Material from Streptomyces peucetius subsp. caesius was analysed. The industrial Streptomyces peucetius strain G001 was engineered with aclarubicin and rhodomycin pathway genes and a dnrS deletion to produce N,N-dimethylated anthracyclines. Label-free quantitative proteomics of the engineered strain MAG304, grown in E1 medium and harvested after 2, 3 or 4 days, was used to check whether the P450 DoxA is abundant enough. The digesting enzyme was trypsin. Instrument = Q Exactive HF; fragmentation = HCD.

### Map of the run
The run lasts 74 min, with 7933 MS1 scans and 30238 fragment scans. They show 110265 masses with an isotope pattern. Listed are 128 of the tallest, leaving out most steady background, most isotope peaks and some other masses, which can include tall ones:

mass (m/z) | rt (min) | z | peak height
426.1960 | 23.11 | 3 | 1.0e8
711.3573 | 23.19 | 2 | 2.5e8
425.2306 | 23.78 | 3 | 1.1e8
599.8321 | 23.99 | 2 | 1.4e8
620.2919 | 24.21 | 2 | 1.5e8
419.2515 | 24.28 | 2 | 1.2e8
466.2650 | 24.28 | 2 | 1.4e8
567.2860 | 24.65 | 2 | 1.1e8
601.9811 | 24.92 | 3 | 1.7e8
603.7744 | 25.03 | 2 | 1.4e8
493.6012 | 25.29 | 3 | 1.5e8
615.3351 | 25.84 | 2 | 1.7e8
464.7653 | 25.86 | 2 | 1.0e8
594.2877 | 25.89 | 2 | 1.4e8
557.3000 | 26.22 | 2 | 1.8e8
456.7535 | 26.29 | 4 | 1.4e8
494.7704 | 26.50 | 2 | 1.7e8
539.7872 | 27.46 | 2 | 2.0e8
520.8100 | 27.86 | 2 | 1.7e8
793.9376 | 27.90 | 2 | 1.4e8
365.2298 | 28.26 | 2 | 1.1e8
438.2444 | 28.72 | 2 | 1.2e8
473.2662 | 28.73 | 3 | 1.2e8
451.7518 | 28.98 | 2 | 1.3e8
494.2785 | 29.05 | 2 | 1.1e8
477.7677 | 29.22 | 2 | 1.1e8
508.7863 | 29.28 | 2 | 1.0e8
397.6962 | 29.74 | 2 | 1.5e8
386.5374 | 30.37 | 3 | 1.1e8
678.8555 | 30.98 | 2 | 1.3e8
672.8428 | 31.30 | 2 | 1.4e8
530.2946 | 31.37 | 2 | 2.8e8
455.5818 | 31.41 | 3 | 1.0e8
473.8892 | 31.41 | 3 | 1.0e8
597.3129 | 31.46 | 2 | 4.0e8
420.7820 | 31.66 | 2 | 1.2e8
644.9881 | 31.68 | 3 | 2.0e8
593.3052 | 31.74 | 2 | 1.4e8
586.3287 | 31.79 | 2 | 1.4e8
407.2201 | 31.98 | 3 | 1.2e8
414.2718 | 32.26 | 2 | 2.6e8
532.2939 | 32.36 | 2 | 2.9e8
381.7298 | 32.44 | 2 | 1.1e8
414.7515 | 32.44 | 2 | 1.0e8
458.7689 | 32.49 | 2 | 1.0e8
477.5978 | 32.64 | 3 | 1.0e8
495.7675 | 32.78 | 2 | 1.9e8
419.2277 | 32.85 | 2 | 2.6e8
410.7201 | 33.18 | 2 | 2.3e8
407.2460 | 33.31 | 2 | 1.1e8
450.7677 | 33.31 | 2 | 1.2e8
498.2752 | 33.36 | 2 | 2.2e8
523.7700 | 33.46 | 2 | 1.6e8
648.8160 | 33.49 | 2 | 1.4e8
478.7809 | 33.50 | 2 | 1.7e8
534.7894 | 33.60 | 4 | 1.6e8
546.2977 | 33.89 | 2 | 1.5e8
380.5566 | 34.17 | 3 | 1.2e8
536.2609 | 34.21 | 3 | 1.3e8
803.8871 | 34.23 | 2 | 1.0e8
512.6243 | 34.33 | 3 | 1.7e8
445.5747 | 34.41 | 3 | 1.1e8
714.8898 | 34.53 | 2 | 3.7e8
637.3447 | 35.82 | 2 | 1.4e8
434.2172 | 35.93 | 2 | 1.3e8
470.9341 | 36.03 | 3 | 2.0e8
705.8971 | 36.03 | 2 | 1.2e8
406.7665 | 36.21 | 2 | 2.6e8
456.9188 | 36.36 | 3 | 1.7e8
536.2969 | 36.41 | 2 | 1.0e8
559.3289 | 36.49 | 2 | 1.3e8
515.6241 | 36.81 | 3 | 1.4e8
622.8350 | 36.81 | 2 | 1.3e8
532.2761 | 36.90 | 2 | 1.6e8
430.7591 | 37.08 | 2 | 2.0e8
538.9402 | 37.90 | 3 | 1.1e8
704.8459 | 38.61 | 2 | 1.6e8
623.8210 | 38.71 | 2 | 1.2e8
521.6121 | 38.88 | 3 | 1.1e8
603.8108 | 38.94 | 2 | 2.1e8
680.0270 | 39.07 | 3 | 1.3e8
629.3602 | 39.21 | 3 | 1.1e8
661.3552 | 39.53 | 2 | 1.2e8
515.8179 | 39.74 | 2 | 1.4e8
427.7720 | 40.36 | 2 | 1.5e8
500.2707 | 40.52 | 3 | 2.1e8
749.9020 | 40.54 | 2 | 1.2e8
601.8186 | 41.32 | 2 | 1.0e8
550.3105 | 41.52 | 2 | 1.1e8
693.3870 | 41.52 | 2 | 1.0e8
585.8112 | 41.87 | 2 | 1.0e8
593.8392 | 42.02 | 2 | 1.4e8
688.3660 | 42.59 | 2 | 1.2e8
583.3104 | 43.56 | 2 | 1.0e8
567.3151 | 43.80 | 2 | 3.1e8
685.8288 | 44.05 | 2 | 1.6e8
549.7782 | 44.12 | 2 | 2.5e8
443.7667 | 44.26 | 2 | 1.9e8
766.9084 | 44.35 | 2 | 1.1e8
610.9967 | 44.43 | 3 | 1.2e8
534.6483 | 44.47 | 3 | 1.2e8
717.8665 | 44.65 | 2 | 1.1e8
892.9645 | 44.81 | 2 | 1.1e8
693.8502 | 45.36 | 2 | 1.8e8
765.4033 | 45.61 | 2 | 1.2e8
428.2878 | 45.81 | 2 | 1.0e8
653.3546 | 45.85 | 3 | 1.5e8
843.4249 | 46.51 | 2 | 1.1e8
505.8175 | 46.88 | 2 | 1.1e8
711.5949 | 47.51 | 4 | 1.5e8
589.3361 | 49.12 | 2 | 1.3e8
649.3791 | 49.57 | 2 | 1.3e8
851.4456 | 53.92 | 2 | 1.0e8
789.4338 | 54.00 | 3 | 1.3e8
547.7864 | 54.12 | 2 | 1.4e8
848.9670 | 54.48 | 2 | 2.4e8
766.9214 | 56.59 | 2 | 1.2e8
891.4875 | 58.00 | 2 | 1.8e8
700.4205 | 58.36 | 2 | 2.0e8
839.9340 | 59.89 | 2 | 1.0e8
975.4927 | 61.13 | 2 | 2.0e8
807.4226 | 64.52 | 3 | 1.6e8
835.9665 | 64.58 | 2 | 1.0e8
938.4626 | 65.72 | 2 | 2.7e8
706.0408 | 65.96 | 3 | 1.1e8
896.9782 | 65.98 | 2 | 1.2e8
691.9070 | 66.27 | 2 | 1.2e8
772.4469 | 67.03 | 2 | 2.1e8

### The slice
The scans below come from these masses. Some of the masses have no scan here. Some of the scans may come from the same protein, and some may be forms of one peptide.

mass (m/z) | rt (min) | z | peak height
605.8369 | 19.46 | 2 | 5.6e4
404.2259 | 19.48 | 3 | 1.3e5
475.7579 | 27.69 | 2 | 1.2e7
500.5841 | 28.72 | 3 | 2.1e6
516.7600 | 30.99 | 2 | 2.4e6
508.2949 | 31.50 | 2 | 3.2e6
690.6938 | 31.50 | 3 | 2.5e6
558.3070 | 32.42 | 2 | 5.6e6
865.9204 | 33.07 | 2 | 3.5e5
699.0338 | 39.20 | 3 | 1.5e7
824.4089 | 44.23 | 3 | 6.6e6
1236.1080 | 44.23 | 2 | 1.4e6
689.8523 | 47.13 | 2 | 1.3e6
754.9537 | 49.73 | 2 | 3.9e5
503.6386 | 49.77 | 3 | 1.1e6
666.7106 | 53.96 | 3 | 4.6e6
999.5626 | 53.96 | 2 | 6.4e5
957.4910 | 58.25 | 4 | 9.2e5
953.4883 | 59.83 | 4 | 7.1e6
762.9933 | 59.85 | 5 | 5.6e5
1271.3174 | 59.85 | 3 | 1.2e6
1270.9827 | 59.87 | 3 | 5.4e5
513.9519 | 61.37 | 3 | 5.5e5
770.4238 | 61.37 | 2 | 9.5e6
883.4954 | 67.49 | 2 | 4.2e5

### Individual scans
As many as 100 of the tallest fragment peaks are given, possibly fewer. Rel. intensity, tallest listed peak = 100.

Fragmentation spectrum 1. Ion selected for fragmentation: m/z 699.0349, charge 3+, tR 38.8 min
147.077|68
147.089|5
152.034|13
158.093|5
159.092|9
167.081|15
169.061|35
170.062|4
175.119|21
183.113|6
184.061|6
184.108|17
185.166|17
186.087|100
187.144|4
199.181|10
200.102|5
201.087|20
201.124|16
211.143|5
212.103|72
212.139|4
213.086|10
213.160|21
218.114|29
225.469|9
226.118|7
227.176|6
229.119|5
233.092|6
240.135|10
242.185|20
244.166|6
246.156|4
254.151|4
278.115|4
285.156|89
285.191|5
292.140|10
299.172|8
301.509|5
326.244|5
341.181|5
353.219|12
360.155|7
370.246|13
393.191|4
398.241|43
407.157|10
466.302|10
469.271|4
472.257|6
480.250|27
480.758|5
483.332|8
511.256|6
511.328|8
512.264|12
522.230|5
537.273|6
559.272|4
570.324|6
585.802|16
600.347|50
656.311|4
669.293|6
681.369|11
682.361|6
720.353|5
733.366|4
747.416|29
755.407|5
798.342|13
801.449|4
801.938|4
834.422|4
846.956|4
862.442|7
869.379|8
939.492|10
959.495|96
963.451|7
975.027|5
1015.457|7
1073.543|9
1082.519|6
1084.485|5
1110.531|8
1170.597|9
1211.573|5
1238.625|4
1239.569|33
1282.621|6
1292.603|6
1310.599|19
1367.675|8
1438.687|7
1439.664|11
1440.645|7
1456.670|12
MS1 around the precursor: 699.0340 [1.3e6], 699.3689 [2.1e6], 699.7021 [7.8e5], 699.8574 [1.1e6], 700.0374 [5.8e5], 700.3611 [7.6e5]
Ranked matches: none found

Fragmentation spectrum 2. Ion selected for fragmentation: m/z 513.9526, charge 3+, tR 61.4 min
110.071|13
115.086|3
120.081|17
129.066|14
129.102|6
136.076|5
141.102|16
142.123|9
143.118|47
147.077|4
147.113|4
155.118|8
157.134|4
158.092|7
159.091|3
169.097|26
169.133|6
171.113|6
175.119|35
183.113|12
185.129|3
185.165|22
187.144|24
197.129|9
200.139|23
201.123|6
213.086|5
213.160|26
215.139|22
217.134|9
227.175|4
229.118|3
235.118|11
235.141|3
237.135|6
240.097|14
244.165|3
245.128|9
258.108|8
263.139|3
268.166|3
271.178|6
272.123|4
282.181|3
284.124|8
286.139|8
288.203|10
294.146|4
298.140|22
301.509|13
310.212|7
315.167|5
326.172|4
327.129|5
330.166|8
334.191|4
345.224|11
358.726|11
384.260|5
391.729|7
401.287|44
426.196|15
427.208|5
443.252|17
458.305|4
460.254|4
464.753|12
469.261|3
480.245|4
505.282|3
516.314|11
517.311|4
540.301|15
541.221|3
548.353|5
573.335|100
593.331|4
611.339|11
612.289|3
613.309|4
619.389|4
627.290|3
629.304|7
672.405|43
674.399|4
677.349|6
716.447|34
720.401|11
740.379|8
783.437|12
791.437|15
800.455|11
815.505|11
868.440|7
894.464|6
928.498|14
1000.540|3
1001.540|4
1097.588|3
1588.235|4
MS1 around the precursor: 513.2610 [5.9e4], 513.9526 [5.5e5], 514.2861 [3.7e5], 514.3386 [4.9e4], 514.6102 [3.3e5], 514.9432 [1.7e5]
Ranked matches:
1. ITLDPAEQVGDLLR: 99%
Assignments: y1 +R 175.119, y2 +L 288.203, y3 +L 401.287, y4 +D 516.314, y5 +G 573.335, y6 +V 672.405, y7 +Q 800.455, y9 +AE 1000.540, y10 +P 1097.588, b2 +IT 215.139, b4 +LD 443.252, b5 +P 540.301, b6 +A 611.339, b7 +E 740.379, b8 +Q 868.440, y1-NH3 158.092, y2-NH3 271.178, y3-NH3 384.260, y7-NH3 783.437, y7-H2O++ 391.729, b2-H2O 197.129, b3-H2O 310.212, b6-H2O 593.331, a2 187.144, int VGD 272.123, int DPA 284.124, int GDL 286.139, int PAE 298.140, int LDP 326.172, int TLD 330.166, int PAEQ 426.196, y9 isotope 1001.540
Probably mixed in: GIEQSVHAFLDAVR [z=3] - b2 171.113, y3 345.224, y4 460.254, y6 720.401, y7 791.437, y8 928.498

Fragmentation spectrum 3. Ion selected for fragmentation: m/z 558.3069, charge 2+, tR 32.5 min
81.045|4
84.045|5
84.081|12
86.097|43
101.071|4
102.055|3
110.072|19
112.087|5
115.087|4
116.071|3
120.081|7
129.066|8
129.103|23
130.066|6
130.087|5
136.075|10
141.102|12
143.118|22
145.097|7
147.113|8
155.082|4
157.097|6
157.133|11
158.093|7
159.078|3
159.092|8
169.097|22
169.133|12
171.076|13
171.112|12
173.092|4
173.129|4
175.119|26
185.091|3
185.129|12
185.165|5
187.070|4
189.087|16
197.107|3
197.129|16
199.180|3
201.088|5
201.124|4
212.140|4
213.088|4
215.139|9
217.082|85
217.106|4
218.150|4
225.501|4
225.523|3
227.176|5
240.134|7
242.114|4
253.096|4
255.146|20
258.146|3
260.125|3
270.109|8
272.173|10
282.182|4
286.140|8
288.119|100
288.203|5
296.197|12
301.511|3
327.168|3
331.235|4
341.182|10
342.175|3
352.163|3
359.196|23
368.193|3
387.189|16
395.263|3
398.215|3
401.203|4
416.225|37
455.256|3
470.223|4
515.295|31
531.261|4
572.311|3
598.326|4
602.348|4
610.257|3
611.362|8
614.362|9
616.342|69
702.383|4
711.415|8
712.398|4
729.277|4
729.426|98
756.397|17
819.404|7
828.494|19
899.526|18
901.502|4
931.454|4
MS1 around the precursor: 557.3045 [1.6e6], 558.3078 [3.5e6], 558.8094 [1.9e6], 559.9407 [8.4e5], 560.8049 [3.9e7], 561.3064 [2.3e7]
Ranked matches:
1. TDAVLTVGSPR: 99%
Assignments: y1 +R 175.119, y2 +P 272.173, y4 +GS 416.225, y5 +V 515.295, y6 +T 616.342, y7 +L 729.426, y8 +V 828.494, y9 +A 899.526, b2 +TD 217.082, b3 +A 288.119, b4 +V 387.189, y1-NH3 158.093, y2-NH3 255.146, y3-NH3 342.175, y4-H2O 398.215, y6-H2O 598.326, y7-H2O 711.415, y7-NH3 712.398, b3-H2O 270.109, a2 189.087, a3 260.125, int VG-CO 129.103, int AV-CO 143.118, int VG 157.097, int DA-CO 159.078, int AV 171.112, int TV-CO 173.129, int SP 185.091, int DA 187.070, int LT-H2O 197.129, int TV 201.124, int LT 215.139, int TVG-H2O 240.134, int GSP 242.114, int TVG 258.146, int DAV 286.140, int VGSP 341.182, imm(L/I) 86.097, imm(R-NH3) 112.087

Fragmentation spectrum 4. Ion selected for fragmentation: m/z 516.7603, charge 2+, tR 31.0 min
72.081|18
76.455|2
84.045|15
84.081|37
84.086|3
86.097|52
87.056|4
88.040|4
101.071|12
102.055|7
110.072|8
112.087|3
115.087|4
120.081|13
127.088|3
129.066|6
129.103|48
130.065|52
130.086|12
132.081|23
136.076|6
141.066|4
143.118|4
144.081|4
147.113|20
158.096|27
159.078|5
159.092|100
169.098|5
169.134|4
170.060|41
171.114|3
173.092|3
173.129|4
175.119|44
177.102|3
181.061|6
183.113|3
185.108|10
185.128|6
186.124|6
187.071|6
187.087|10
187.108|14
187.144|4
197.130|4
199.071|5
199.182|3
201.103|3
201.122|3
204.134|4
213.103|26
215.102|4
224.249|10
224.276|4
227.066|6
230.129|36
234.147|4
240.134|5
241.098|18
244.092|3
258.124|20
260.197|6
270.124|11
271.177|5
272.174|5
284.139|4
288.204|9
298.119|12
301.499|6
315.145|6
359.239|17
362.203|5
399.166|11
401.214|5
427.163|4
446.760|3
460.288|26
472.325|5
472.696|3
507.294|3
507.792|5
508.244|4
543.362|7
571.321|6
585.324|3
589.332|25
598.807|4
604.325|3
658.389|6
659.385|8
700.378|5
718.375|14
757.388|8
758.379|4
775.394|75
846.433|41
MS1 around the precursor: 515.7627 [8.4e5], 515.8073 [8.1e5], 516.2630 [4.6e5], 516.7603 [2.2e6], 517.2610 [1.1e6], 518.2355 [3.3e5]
Ranked matches:
1. WAGEETALR: 99%
Assignments: y1 +R 175.119, y2 +L 288.204, y3 +A 359.239, y4 +T 460.288, y5 +E 589.332, y6 +E 718.375, y7 +G 775.394, y8 +A 846.433, b2 +WA 258.124, b3 +G 315.145, y2-NH3 271.177, y5-H2O 571.321, y7-H2O 757.388, a2 230.129, parent-NH3++ 508.244, int AG-CO 101.071, int AG 129.066, int GE-CO 159.078, int TA 173.092, int AL 185.128, int GE 187.071, imm(E-H2O) 84.045, imm(L/I) 86.097, imm(E) 102.055, imm(R-NH3) 112.087, imm(W) 159.092

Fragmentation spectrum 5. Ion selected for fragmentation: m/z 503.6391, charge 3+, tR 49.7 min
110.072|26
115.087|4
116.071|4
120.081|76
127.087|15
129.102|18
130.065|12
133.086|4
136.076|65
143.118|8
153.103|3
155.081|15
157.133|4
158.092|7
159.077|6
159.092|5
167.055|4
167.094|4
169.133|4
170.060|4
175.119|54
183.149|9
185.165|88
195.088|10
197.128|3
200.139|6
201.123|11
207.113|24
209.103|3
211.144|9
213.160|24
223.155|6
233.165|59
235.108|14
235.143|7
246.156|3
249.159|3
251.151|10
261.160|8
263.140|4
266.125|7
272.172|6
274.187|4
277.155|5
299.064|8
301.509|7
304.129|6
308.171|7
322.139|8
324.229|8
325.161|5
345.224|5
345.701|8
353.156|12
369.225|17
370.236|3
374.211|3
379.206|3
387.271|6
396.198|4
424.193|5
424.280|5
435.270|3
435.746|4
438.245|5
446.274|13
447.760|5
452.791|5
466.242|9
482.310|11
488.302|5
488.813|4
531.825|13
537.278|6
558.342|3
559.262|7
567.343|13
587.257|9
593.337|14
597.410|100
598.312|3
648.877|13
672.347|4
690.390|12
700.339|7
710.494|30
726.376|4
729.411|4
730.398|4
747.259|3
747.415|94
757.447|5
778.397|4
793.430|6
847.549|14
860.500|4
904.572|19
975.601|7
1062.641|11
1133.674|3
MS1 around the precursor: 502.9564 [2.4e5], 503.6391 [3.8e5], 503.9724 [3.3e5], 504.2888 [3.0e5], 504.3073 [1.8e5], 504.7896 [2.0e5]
Ranked matches:
1. LVYASAGHLPILVR: 99%
Protein: SpoIIE family protein phosphatase (OGH68_17240, A0ABY6I7T9)
Assignments: y1 +R 175.119, y2 +V 274.187, y3 +L 387.271, y5 +PI 597.410, y6 +L 710.494, y7 +H 847.549, y7++ 424.280, y8 +G 904.572, y8++ 452.791, y9 +A 975.601, y9++ 488.302, y10 +S 1062.641, y10++ 531.825, y11 +A 1133.674, y11++ 567.343, y12++ +Y 648.877, b2 +LV 213.160, y1-NH3 158.092, y11-H2O++ 558.342, a2 185.165, int AS 159.077, int GH-CO 167.094, int LP-CO 183.149, int GH 195.088, int YA-CO 207.113, int LP 211.144, int HL-CO 223.155, int YA 235.108, int VY-CO 235.143, int HL 251.151, int VY 263.140, int AGH 266.125, int YAS-H2O 304.129, int GHL 308.171, int YAS 322.139, int LPI 324.229, int SAGH 353.156, int AGHL 379.206, imm(H) 110.072, imm(Y) 136.076

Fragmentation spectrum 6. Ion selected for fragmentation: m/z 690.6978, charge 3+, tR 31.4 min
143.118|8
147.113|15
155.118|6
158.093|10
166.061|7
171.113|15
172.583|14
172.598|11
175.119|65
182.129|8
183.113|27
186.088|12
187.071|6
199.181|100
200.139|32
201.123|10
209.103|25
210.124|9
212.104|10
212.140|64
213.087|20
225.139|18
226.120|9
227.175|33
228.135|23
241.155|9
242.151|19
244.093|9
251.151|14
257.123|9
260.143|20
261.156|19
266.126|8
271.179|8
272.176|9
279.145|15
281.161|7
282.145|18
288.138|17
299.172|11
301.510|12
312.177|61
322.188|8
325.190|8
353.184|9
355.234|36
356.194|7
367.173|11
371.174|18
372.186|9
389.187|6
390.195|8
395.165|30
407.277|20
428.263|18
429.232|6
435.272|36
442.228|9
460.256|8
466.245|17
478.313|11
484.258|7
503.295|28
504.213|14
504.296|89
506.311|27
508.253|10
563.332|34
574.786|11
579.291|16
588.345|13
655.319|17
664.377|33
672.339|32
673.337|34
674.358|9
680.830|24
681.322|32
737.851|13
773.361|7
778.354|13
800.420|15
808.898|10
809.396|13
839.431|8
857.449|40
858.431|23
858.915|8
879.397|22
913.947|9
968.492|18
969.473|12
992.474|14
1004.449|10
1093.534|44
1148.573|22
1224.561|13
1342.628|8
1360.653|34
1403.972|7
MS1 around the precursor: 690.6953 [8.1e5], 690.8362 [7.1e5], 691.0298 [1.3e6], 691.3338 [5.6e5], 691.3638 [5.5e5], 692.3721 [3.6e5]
Ranked matches: no reliable match

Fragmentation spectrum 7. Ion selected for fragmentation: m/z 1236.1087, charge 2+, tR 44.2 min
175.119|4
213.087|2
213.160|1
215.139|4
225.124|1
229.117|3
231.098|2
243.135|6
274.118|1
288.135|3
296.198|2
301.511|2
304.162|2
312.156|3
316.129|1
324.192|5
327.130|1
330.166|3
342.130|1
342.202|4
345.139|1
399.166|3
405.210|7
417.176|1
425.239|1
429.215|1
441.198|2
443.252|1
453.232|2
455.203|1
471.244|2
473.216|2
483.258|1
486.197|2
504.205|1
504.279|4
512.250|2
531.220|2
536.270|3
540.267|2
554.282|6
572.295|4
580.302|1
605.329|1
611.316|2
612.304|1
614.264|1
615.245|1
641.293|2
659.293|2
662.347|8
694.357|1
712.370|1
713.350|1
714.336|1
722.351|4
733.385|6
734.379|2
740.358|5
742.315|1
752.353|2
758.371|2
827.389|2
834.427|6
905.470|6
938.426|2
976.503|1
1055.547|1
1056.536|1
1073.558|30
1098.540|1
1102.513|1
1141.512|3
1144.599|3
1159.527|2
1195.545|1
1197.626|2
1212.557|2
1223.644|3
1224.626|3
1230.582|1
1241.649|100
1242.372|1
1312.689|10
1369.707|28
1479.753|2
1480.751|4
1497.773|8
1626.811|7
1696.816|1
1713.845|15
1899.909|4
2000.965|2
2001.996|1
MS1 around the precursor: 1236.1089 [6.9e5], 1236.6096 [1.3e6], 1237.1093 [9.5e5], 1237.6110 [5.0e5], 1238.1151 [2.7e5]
Ranked matches:
1. ELVETWSEQGAPAPAATAGTVTER: 99%
Assignments: y1 +R 175.119, y2 +E 304.162, y3 +T 405.210, y4 +V 504.279, y5 +T 605.329, y6 +G 662.347, y7 +A 733.385, y8 +T 834.427, y9 +A 905.470, y10 +A 976.503, y11 +P 1073.558, y12 +A 1144.599, y13 +P 1241.649, y14 +A 1312.689, y15 +G 1369.707, y16 +Q 1497.773, y17 +E 1626.811, y18 +S 1713.845, y19 +W 1899.909, y20 +T 2000.965, b2 +EL 243.135, b3 +V 342.202, b4 +E 471.244, b5 +T 572.295, b6 +W 758.371, b9 +SEQ 1102.513, b10 +G 1159.527, y11-H2O 1055.547, y11-NH3 1056.536, y13-H2O 1223.644, y13-NH3 1224.626, y16-H2O 1479.753, y16-NH3 1480.751, y18-NH3 1696.816, b2-H2O 225.124, b3-H2O 324.192, b4-H2O 453.232, b5-H2O 554.282, b6-H2O 740.358, b7-H2O 827.389, b10-H2O 1141.512, b11-H2O 1212.557, a2 215.139, a4 443.252, int ET-H2O 213.087, int LV 213.160, int VE 229.117, int ET 231.098, int WS 274.118, int TW 288.135, int VET-H2O 312.156, int SEQ-H2O 327.130, int VET 330.166, int SEQ 345.139, int ETW-H2O 399.166, int ETW 417.176, int WSEQ 531.220

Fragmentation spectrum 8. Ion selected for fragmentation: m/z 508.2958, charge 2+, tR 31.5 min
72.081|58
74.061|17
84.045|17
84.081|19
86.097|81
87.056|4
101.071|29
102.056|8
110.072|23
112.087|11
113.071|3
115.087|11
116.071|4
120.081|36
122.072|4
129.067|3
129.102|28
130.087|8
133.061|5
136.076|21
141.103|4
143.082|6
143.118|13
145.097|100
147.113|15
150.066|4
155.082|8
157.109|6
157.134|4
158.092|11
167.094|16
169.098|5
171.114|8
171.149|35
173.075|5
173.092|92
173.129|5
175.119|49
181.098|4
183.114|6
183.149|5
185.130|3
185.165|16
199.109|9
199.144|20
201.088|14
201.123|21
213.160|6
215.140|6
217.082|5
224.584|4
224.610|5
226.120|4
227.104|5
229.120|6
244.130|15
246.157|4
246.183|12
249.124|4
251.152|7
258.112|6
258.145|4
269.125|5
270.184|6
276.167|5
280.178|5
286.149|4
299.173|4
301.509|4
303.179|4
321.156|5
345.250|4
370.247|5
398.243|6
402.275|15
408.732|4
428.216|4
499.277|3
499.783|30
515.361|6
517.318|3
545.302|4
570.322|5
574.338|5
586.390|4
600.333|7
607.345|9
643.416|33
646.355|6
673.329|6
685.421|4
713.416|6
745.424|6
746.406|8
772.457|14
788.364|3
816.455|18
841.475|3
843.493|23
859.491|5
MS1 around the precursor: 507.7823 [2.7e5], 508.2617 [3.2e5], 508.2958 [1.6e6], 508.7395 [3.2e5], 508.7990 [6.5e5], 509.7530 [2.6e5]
Ranked matches:
1. TAAEGALGVVK: 99%
Assignments: y1 +K 147.113, y2 +V 246.183, y3 +V 345.250, y4 +G 402.275, y5 +L 515.361, y6 +A 586.390, y7 +G 643.416, y8 +E 772.457, y9 +A 843.493, b2 +TA 173.092, b3 +A 244.130, y1-H2O 129.102, y1-NH3 130.087, b2-H2O 155.082, b3-H2O 226.120, a1 74.061, a2 145.097, parent-NH3++ 499.783, int GA-CO 101.071, int AA-CO 115.087, int GA 129.067, int AA 143.082, int LG-CO 143.118, int AL-CO 157.134, int LG 171.114, int VV-CO 171.149, int AL 185.130, int VV 199.144, int AE 201.088, int GALG 299.173, imm(V) 72.081, imm(E-H2O) 84.045, imm(K-NH3) 84.081, imm(L/I) 86.097, imm(E) 102.056

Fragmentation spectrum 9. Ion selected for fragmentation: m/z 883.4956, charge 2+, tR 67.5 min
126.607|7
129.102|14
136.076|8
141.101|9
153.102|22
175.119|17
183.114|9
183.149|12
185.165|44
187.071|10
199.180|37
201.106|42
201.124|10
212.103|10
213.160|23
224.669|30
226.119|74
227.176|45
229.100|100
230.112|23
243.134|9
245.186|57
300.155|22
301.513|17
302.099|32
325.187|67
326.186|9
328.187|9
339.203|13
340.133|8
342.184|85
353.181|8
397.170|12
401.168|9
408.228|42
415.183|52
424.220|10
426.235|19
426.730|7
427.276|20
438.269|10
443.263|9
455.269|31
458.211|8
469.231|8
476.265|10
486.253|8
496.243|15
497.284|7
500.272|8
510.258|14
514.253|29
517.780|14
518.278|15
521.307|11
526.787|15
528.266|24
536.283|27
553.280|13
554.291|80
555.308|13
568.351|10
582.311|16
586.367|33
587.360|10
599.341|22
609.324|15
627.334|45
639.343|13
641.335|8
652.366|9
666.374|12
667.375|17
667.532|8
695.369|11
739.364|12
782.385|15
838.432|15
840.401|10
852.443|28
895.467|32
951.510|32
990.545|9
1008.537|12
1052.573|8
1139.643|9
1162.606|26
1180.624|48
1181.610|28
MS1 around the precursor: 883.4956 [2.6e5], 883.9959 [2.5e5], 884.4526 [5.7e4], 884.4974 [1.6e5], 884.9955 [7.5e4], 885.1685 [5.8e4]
Ranked matches:
1. LVDGELPQVTQPMLLL: 99%
Assignments: y2 +LL 245.186, y5 +PML 586.367, y10 1139.643, b2 +LV 213.160, b3 +D 328.187, b5 +GE 514.253, b6 +L 627.334, b8 +PQ 852.443, b9 +V 951.510, b10 +T 1052.573, b11 +Q 1180.624, y2-H2O 227.176, b5-H2O 496.243, b6-H2O 609.324, b11-H2O 1162.606, a2 185.165, a5 486.253, a6 599.341, int GEL 300.155, int DGE 302.099, int PQV 325.187, int LPQ 339.203, int PML 342.184, int VDGE 401.168, int DGEL 415.183, int PQVT 426.235, int LPQV 438.269, int PMLL 455.269, int PQVTQ 554.291

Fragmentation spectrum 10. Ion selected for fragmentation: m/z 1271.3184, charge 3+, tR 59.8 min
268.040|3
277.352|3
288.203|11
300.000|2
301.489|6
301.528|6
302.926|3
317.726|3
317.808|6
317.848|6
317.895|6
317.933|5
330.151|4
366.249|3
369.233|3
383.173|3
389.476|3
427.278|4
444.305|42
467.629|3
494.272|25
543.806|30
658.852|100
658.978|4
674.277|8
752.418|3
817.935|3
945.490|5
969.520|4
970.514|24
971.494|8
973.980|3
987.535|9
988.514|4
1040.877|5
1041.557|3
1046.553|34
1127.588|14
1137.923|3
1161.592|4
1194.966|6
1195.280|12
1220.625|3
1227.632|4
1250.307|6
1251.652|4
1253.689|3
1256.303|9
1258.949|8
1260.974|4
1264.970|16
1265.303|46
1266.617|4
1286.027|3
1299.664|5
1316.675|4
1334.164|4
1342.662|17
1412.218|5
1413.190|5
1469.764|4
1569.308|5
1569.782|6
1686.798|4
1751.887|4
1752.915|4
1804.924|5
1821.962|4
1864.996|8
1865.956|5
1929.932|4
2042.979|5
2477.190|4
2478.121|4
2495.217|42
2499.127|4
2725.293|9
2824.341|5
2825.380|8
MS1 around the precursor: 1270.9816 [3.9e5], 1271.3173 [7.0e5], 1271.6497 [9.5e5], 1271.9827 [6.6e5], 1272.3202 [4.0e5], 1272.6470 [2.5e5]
Ranked matches:
1. MPTAGTDALLRPGAQATVIGWGNTDTEVPSFPDRLR at M+1: 90%
Assignments: y2 +LR 288.203, y3 +R 444.305, y8 987.535, y8++ 494.272, y9++ +V 543.806, y11 +TE 1316.675, y11++ 658.852, y17++ 973.980, y25++ 1342.662, y29++ 1569.308, b3 +MPT 330.151, b7 674.277, b10 +ALL 971.494, b11 +R 1127.588, b18 1751.887, b19 +I 1864.996, b25 2495.217, b27 +TE 2725.293, b28 +V 2824.341, y3-NH3 427.278, y8-H2O 969.520, y8-NH3 970.514, y11-NH3 1299.664, y15-NH3 1686.798, y17-NH3 1929.932, y18-NH3 2042.979, y25-NH3++ 1334.164, y26-NH3++ 1412.218, b4-H2O 383.173, b17-H2O++ 817.935, b25-H2O 2477.190, b31-NH3++ 1569.782, parent-H2O+++ 1264.970, parent-NH3+++ 1265.303

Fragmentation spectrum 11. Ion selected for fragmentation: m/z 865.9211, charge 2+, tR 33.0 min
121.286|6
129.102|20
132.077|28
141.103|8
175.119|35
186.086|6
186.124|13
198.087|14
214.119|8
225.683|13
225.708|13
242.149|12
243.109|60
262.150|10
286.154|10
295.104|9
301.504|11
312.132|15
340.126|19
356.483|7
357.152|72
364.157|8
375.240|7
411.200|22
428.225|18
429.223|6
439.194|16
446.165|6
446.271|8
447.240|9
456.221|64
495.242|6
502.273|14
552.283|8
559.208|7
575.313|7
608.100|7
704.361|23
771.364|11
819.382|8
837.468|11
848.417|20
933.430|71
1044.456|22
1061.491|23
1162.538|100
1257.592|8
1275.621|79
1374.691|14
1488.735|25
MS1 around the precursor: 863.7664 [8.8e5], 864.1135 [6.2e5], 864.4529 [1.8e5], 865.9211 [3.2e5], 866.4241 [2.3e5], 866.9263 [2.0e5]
Ranked matches:
1. (cam)-GQNVLTQGGDEEALSR: 60%
2. another sequence or form: 40%
Assignments: y1 +R 175.119, y2 +S 262.150, y3 +L 375.240, y4 +A 446.271, y5 +E 575.313, y6 +E 704.361, y7 +D 819.382, y9 +GG 933.430, y10 +Q 1061.491, y11 +T 1162.538, y12 +L 1275.621, y13 +V 1374.691, y14 +N 1488.735, b2 +(cam)-GQ 243.109, b3 +N 357.152, b4 +V 456.221, y10-NH3 1044.456, b3-NH3 340.126, b4-NH3 439.194, b5-NH3 552.283, a4 428.225, int QG 186.086, int NV-CO 186.124, int NV 214.119

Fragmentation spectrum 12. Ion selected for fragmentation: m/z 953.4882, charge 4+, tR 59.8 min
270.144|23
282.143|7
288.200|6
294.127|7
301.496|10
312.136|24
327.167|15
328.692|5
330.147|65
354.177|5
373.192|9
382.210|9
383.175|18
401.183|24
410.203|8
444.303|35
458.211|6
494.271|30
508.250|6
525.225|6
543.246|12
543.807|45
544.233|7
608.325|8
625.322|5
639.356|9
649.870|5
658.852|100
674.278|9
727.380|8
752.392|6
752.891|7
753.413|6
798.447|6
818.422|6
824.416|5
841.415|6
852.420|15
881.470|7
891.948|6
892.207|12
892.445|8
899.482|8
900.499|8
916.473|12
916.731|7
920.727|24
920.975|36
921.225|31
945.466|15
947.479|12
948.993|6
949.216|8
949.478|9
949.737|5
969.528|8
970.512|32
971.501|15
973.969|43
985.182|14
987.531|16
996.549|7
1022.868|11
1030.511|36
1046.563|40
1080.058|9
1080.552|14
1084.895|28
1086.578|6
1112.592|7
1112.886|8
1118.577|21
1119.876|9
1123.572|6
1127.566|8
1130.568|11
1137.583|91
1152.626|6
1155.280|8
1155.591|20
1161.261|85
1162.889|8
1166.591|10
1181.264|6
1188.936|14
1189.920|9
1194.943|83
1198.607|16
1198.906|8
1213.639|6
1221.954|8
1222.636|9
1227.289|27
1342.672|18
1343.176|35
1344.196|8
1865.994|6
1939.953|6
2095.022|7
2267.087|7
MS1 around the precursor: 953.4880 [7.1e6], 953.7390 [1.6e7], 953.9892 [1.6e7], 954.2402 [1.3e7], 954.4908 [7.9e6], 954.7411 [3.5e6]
Ranked matches:
1. MPTAGTDALLRPGAQATVIGWGNTDTEVPSFPDRLR: 99%
Assignments: y2 +LR 288.200, y3 +R 444.303, y5++ +PD 328.692, y8 +PSF 987.531, y8++ 494.271, y9++ +V 543.807, y10++ +E 608.325, y11++ +T 658.852, y15++ 852.420, y16++ +W 945.466, y17++ +G 973.969, y18++ +I 1030.511, y19++ +V 1080.058, y20++ +T 1130.568, y25++ 1342.672, y26+++ +R 947.479, y27+++ +L 985.182, y28+++ +L 1022.868, y29+++ +A 1046.563, y30+++ +D 1084.895, y31+++ +T 1118.577, y32+++ +G 1137.583, y33+++ +A 1161.261, y34+++ +T 1194.943, y35+++ +P 1227.289, y35++++ 920.727, b3 +MPT 330.147, b4 +A 401.183, b5 +G 458.211, b7 +TD 674.278, b10 +ALL 971.501, b11 +R 1127.566, y5-NH3 639.356, y8-H2O 969.528, y8-NH3 970.512, y10-NH3 1198.607, b3-H2O 312.136, b4-H2O 383.175, b17-NH3++ 818.422, a4 373.192, parent-H2O++++ 948.993, parent-NH3++++ 949.216, int PTA 270.144, int PTAG 327.167, int PGAQ 354.177, y35++++ isotope 920.975, y35++++ 2nd isotope 921.225, y19++ isotope 1080.552, y25++ isotope 1343.176

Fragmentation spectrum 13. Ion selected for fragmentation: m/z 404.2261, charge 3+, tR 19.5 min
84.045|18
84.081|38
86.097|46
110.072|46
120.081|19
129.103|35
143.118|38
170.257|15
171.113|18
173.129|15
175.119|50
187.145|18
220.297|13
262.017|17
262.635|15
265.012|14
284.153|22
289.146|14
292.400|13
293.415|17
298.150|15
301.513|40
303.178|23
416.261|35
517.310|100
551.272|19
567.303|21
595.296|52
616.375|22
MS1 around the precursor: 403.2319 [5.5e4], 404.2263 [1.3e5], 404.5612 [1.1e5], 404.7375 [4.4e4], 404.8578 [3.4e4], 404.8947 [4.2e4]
Ranked matches:
1. HRETAVTLQR: 99%
Protein: SpoIIE family protein phosphatase (OGH68_17240, A0ABY6I7T9)
Assignments: y1 +R 175.119, y2 +Q 303.178, y3 +L 416.261, y4 +T 517.310, y5 +V 616.375, b4++ 262.635, b5 +A 595.296, b5++ 298.150, b5-H2O++ 289.146, a5 567.303, int AV-CO 143.118, int AV 171.113, imm(E-H2O) 84.045, imm(L/I) 86.097, imm(H) 110.072

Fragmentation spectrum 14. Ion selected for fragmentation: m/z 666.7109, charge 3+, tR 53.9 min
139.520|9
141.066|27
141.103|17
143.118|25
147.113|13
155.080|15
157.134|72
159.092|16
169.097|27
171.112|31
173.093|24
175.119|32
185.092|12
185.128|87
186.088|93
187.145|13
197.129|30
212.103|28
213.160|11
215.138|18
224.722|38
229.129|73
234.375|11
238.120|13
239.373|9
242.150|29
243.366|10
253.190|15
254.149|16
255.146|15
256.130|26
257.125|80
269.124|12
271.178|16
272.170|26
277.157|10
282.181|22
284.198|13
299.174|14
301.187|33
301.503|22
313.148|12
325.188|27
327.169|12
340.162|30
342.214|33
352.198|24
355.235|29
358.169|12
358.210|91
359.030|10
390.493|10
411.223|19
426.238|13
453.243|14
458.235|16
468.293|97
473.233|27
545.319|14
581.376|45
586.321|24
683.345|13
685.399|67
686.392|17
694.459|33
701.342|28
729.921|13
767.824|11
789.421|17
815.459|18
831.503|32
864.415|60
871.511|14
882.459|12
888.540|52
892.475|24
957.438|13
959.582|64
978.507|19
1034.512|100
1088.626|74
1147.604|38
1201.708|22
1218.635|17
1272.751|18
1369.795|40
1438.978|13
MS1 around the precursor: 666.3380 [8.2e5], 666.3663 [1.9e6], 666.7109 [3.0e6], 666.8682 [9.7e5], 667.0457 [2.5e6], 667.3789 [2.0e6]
Ranked matches:
1. AGGALTASPALEAGHLLPVPR: 99%
Assignments: y1 +R 175.119, y2 +P 272.170, y4 +PV 468.293, y5 +L 581.376, y6 +L 694.459, y8 +GH 888.540, y9 +A 959.582, y10 +E 1088.626, y11 +L 1201.708, y12 +A 1272.751, y13 +P 1369.795, y13++ 685.399, y17++ 871.511, b3 +AGG 186.088, b4 +A 257.125, y2-NH3 255.146, b5-H2O 352.198, b6-H2O 453.243, a4 229.129, int ASP-H2O 238.120, int GAL 242.150, int ASP 256.130, int PAL 282.181, int GGAL 299.174, int ASPA 327.169, int PALE 411.223

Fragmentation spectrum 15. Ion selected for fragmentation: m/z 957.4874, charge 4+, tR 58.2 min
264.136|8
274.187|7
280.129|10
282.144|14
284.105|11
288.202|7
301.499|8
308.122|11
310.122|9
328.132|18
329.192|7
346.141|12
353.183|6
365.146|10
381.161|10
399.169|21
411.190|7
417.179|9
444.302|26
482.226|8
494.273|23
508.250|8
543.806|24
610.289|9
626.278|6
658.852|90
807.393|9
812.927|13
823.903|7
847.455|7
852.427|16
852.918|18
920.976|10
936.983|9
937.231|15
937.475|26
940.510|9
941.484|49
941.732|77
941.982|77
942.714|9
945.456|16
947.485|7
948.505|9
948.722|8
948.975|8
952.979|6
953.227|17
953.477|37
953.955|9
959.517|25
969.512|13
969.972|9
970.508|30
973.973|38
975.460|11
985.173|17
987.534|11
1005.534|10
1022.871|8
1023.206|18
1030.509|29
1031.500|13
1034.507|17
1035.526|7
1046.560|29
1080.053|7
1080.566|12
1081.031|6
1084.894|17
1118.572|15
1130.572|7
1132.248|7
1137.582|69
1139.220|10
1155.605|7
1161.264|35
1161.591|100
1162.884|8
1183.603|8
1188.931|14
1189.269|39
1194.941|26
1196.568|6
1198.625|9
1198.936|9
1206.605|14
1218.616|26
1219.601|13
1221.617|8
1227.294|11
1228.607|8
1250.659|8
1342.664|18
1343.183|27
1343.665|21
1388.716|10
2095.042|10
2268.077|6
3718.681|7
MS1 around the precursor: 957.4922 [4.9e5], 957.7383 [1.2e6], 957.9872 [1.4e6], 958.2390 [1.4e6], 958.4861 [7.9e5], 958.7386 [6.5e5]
Against scan 12, this peptide measures about 16.00 Da heavier. Shared peaks include that scan's y28+++, y29+++, y30+++, y31+++, y32+++, y33+++, y34+++ and y35+++. Shifted by that mass: that scan's b3 to 346.141, b4 to 417.179.
Ranked matches:
1. M(ox)PTAGTDALLRPGAQATVIGWGNTDTEVPSFPDRLR: 99%
Assignments: y2 +LR 288.202, y3 +R 444.302, y8 987.534, y8++ 494.273, y9++ +V 543.806, y11++ +TE 658.852, y14++ +NTD 823.903, y15++ +G 852.427, y16++ +W 945.456, y17++ +G 973.973, y18++ +I 1030.509, y19++ +V 1080.053, y20++ +T 1130.572, y25++ 1342.664, y26+++ +R 947.485, y27+++ +L 985.173, y28+++ +L 1022.871, y29+++ +A 1046.560, y30+++ +D 1084.894, y31+++ +T 1118.572, y32+++ +G 1137.582, y33+++ +A 1161.264, y34+++ +T 1194.941, y35+++ +P 1227.294, b3 +M(ox)PT 346.141, b4 +A 417.179, b20++ 969.512, b24++ 1198.625, y8-NH3 970.508, y22-NH3++ 1221.617, b3-CH4SO 282.144, b3-H2O 328.132, b4-CH4SO 353.183, b4-H2O 399.169, b7-CH4SO 626.278, parent-CH4SO++++ 941.484, parent-H2O++++ 952.979, parent-NH3++++ 953.227, parent-CH4SO++++ isotope 941.732, parent-CH4SO++++ 2nd isotope 941.982, parent-NH3++++ isotope 953.477, y28+++ isotope 1023.206, y33+++ isotope 1161.591

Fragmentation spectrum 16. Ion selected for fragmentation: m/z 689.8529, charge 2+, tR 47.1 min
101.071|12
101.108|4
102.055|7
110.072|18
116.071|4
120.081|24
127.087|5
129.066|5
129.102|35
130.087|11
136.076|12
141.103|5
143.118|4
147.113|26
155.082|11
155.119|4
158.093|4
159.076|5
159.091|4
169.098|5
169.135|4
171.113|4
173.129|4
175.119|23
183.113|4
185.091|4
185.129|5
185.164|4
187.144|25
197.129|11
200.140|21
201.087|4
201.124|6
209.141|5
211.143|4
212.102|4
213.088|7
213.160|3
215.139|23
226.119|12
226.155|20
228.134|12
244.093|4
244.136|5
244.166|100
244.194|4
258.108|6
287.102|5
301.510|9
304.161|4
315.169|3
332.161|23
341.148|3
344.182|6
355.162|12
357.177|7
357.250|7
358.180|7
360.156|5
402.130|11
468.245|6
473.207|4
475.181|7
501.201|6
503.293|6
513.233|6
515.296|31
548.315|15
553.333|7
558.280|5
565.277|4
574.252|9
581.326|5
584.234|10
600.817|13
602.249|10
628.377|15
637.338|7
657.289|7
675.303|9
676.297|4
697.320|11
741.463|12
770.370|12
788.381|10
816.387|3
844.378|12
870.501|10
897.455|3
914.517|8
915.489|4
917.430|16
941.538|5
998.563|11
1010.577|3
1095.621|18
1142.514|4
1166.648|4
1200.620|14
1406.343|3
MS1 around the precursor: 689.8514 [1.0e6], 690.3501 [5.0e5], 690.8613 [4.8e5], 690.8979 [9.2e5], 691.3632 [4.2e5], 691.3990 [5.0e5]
Ranked matches: none found

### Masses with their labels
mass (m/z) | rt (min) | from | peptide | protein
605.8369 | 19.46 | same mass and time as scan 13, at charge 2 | HRETAVTLQR | SpoIIE family protein phosphatase (A0ABY6I7T9)
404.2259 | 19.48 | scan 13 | HRETAVTLQR | SpoIIE family protein phosphatase (A0ABY6I7T9)
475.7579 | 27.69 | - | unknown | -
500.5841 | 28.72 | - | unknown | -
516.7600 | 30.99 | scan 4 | WAGEETALR | -
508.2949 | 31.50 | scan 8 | TAAEGALGVVK | -
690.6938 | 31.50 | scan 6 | unknown | -
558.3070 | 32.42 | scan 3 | TDAVLTVGSPR | -
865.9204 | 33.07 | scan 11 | (cam)-GQNVLTQGGDEEALSR (uncertain) | -
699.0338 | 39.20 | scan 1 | unknown | -
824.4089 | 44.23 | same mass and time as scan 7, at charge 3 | ELVETWSEQGAPAPAATAGTVTER | -
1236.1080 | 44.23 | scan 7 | ELVETWSEQGAPAPAATAGTVTER | -
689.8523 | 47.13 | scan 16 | unknown | -
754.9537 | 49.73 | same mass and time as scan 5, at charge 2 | LVYASAGHLPILVR | SpoIIE family protein phosphatase (A0ABY6I7T9)
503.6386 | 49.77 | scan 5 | LVYASAGHLPILVR | SpoIIE family protein phosphatase (A0ABY6I7T9)
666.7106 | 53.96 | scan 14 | AGGALTASPALEAGHLLPVPR | -
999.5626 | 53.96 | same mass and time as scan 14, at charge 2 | AGGALTASPALEAGHLLPVPR | -
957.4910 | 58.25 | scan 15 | M(ox)PTAGTDALLRPGAQATVIGWGNTDTEVPSFPDRLR | -
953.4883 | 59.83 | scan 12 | MPTAGTDALLRPGAQATVIGWGNTDTEVPSFPDRLR | -
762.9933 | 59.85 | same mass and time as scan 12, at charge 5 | MPTAGTDALLRPGAQATVIGWGNTDTEVPSFPDRLR | -
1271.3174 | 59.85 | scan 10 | MPTAGTDALLRPGAQATVIGWGNTDTEVPSFPDRLR at M+1 | -
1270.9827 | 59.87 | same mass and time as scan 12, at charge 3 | MPTAGTDALLRPGAQATVIGWGNTDTEVPSFPDRLR | -
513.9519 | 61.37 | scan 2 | ITLDPAEQVGDLLR | -
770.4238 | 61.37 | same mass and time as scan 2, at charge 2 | ITLDPAEQVGDLLR | -
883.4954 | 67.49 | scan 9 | LVDGELPQVTQPMLLL | -

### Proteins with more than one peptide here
- Scans 5 and 13: 2 peptides of SpoIIE family protein phosphatase (OGH68_17240, A0ABY6I7T9). These scans cover residues 191-200 and 312-325 of its 575 residues.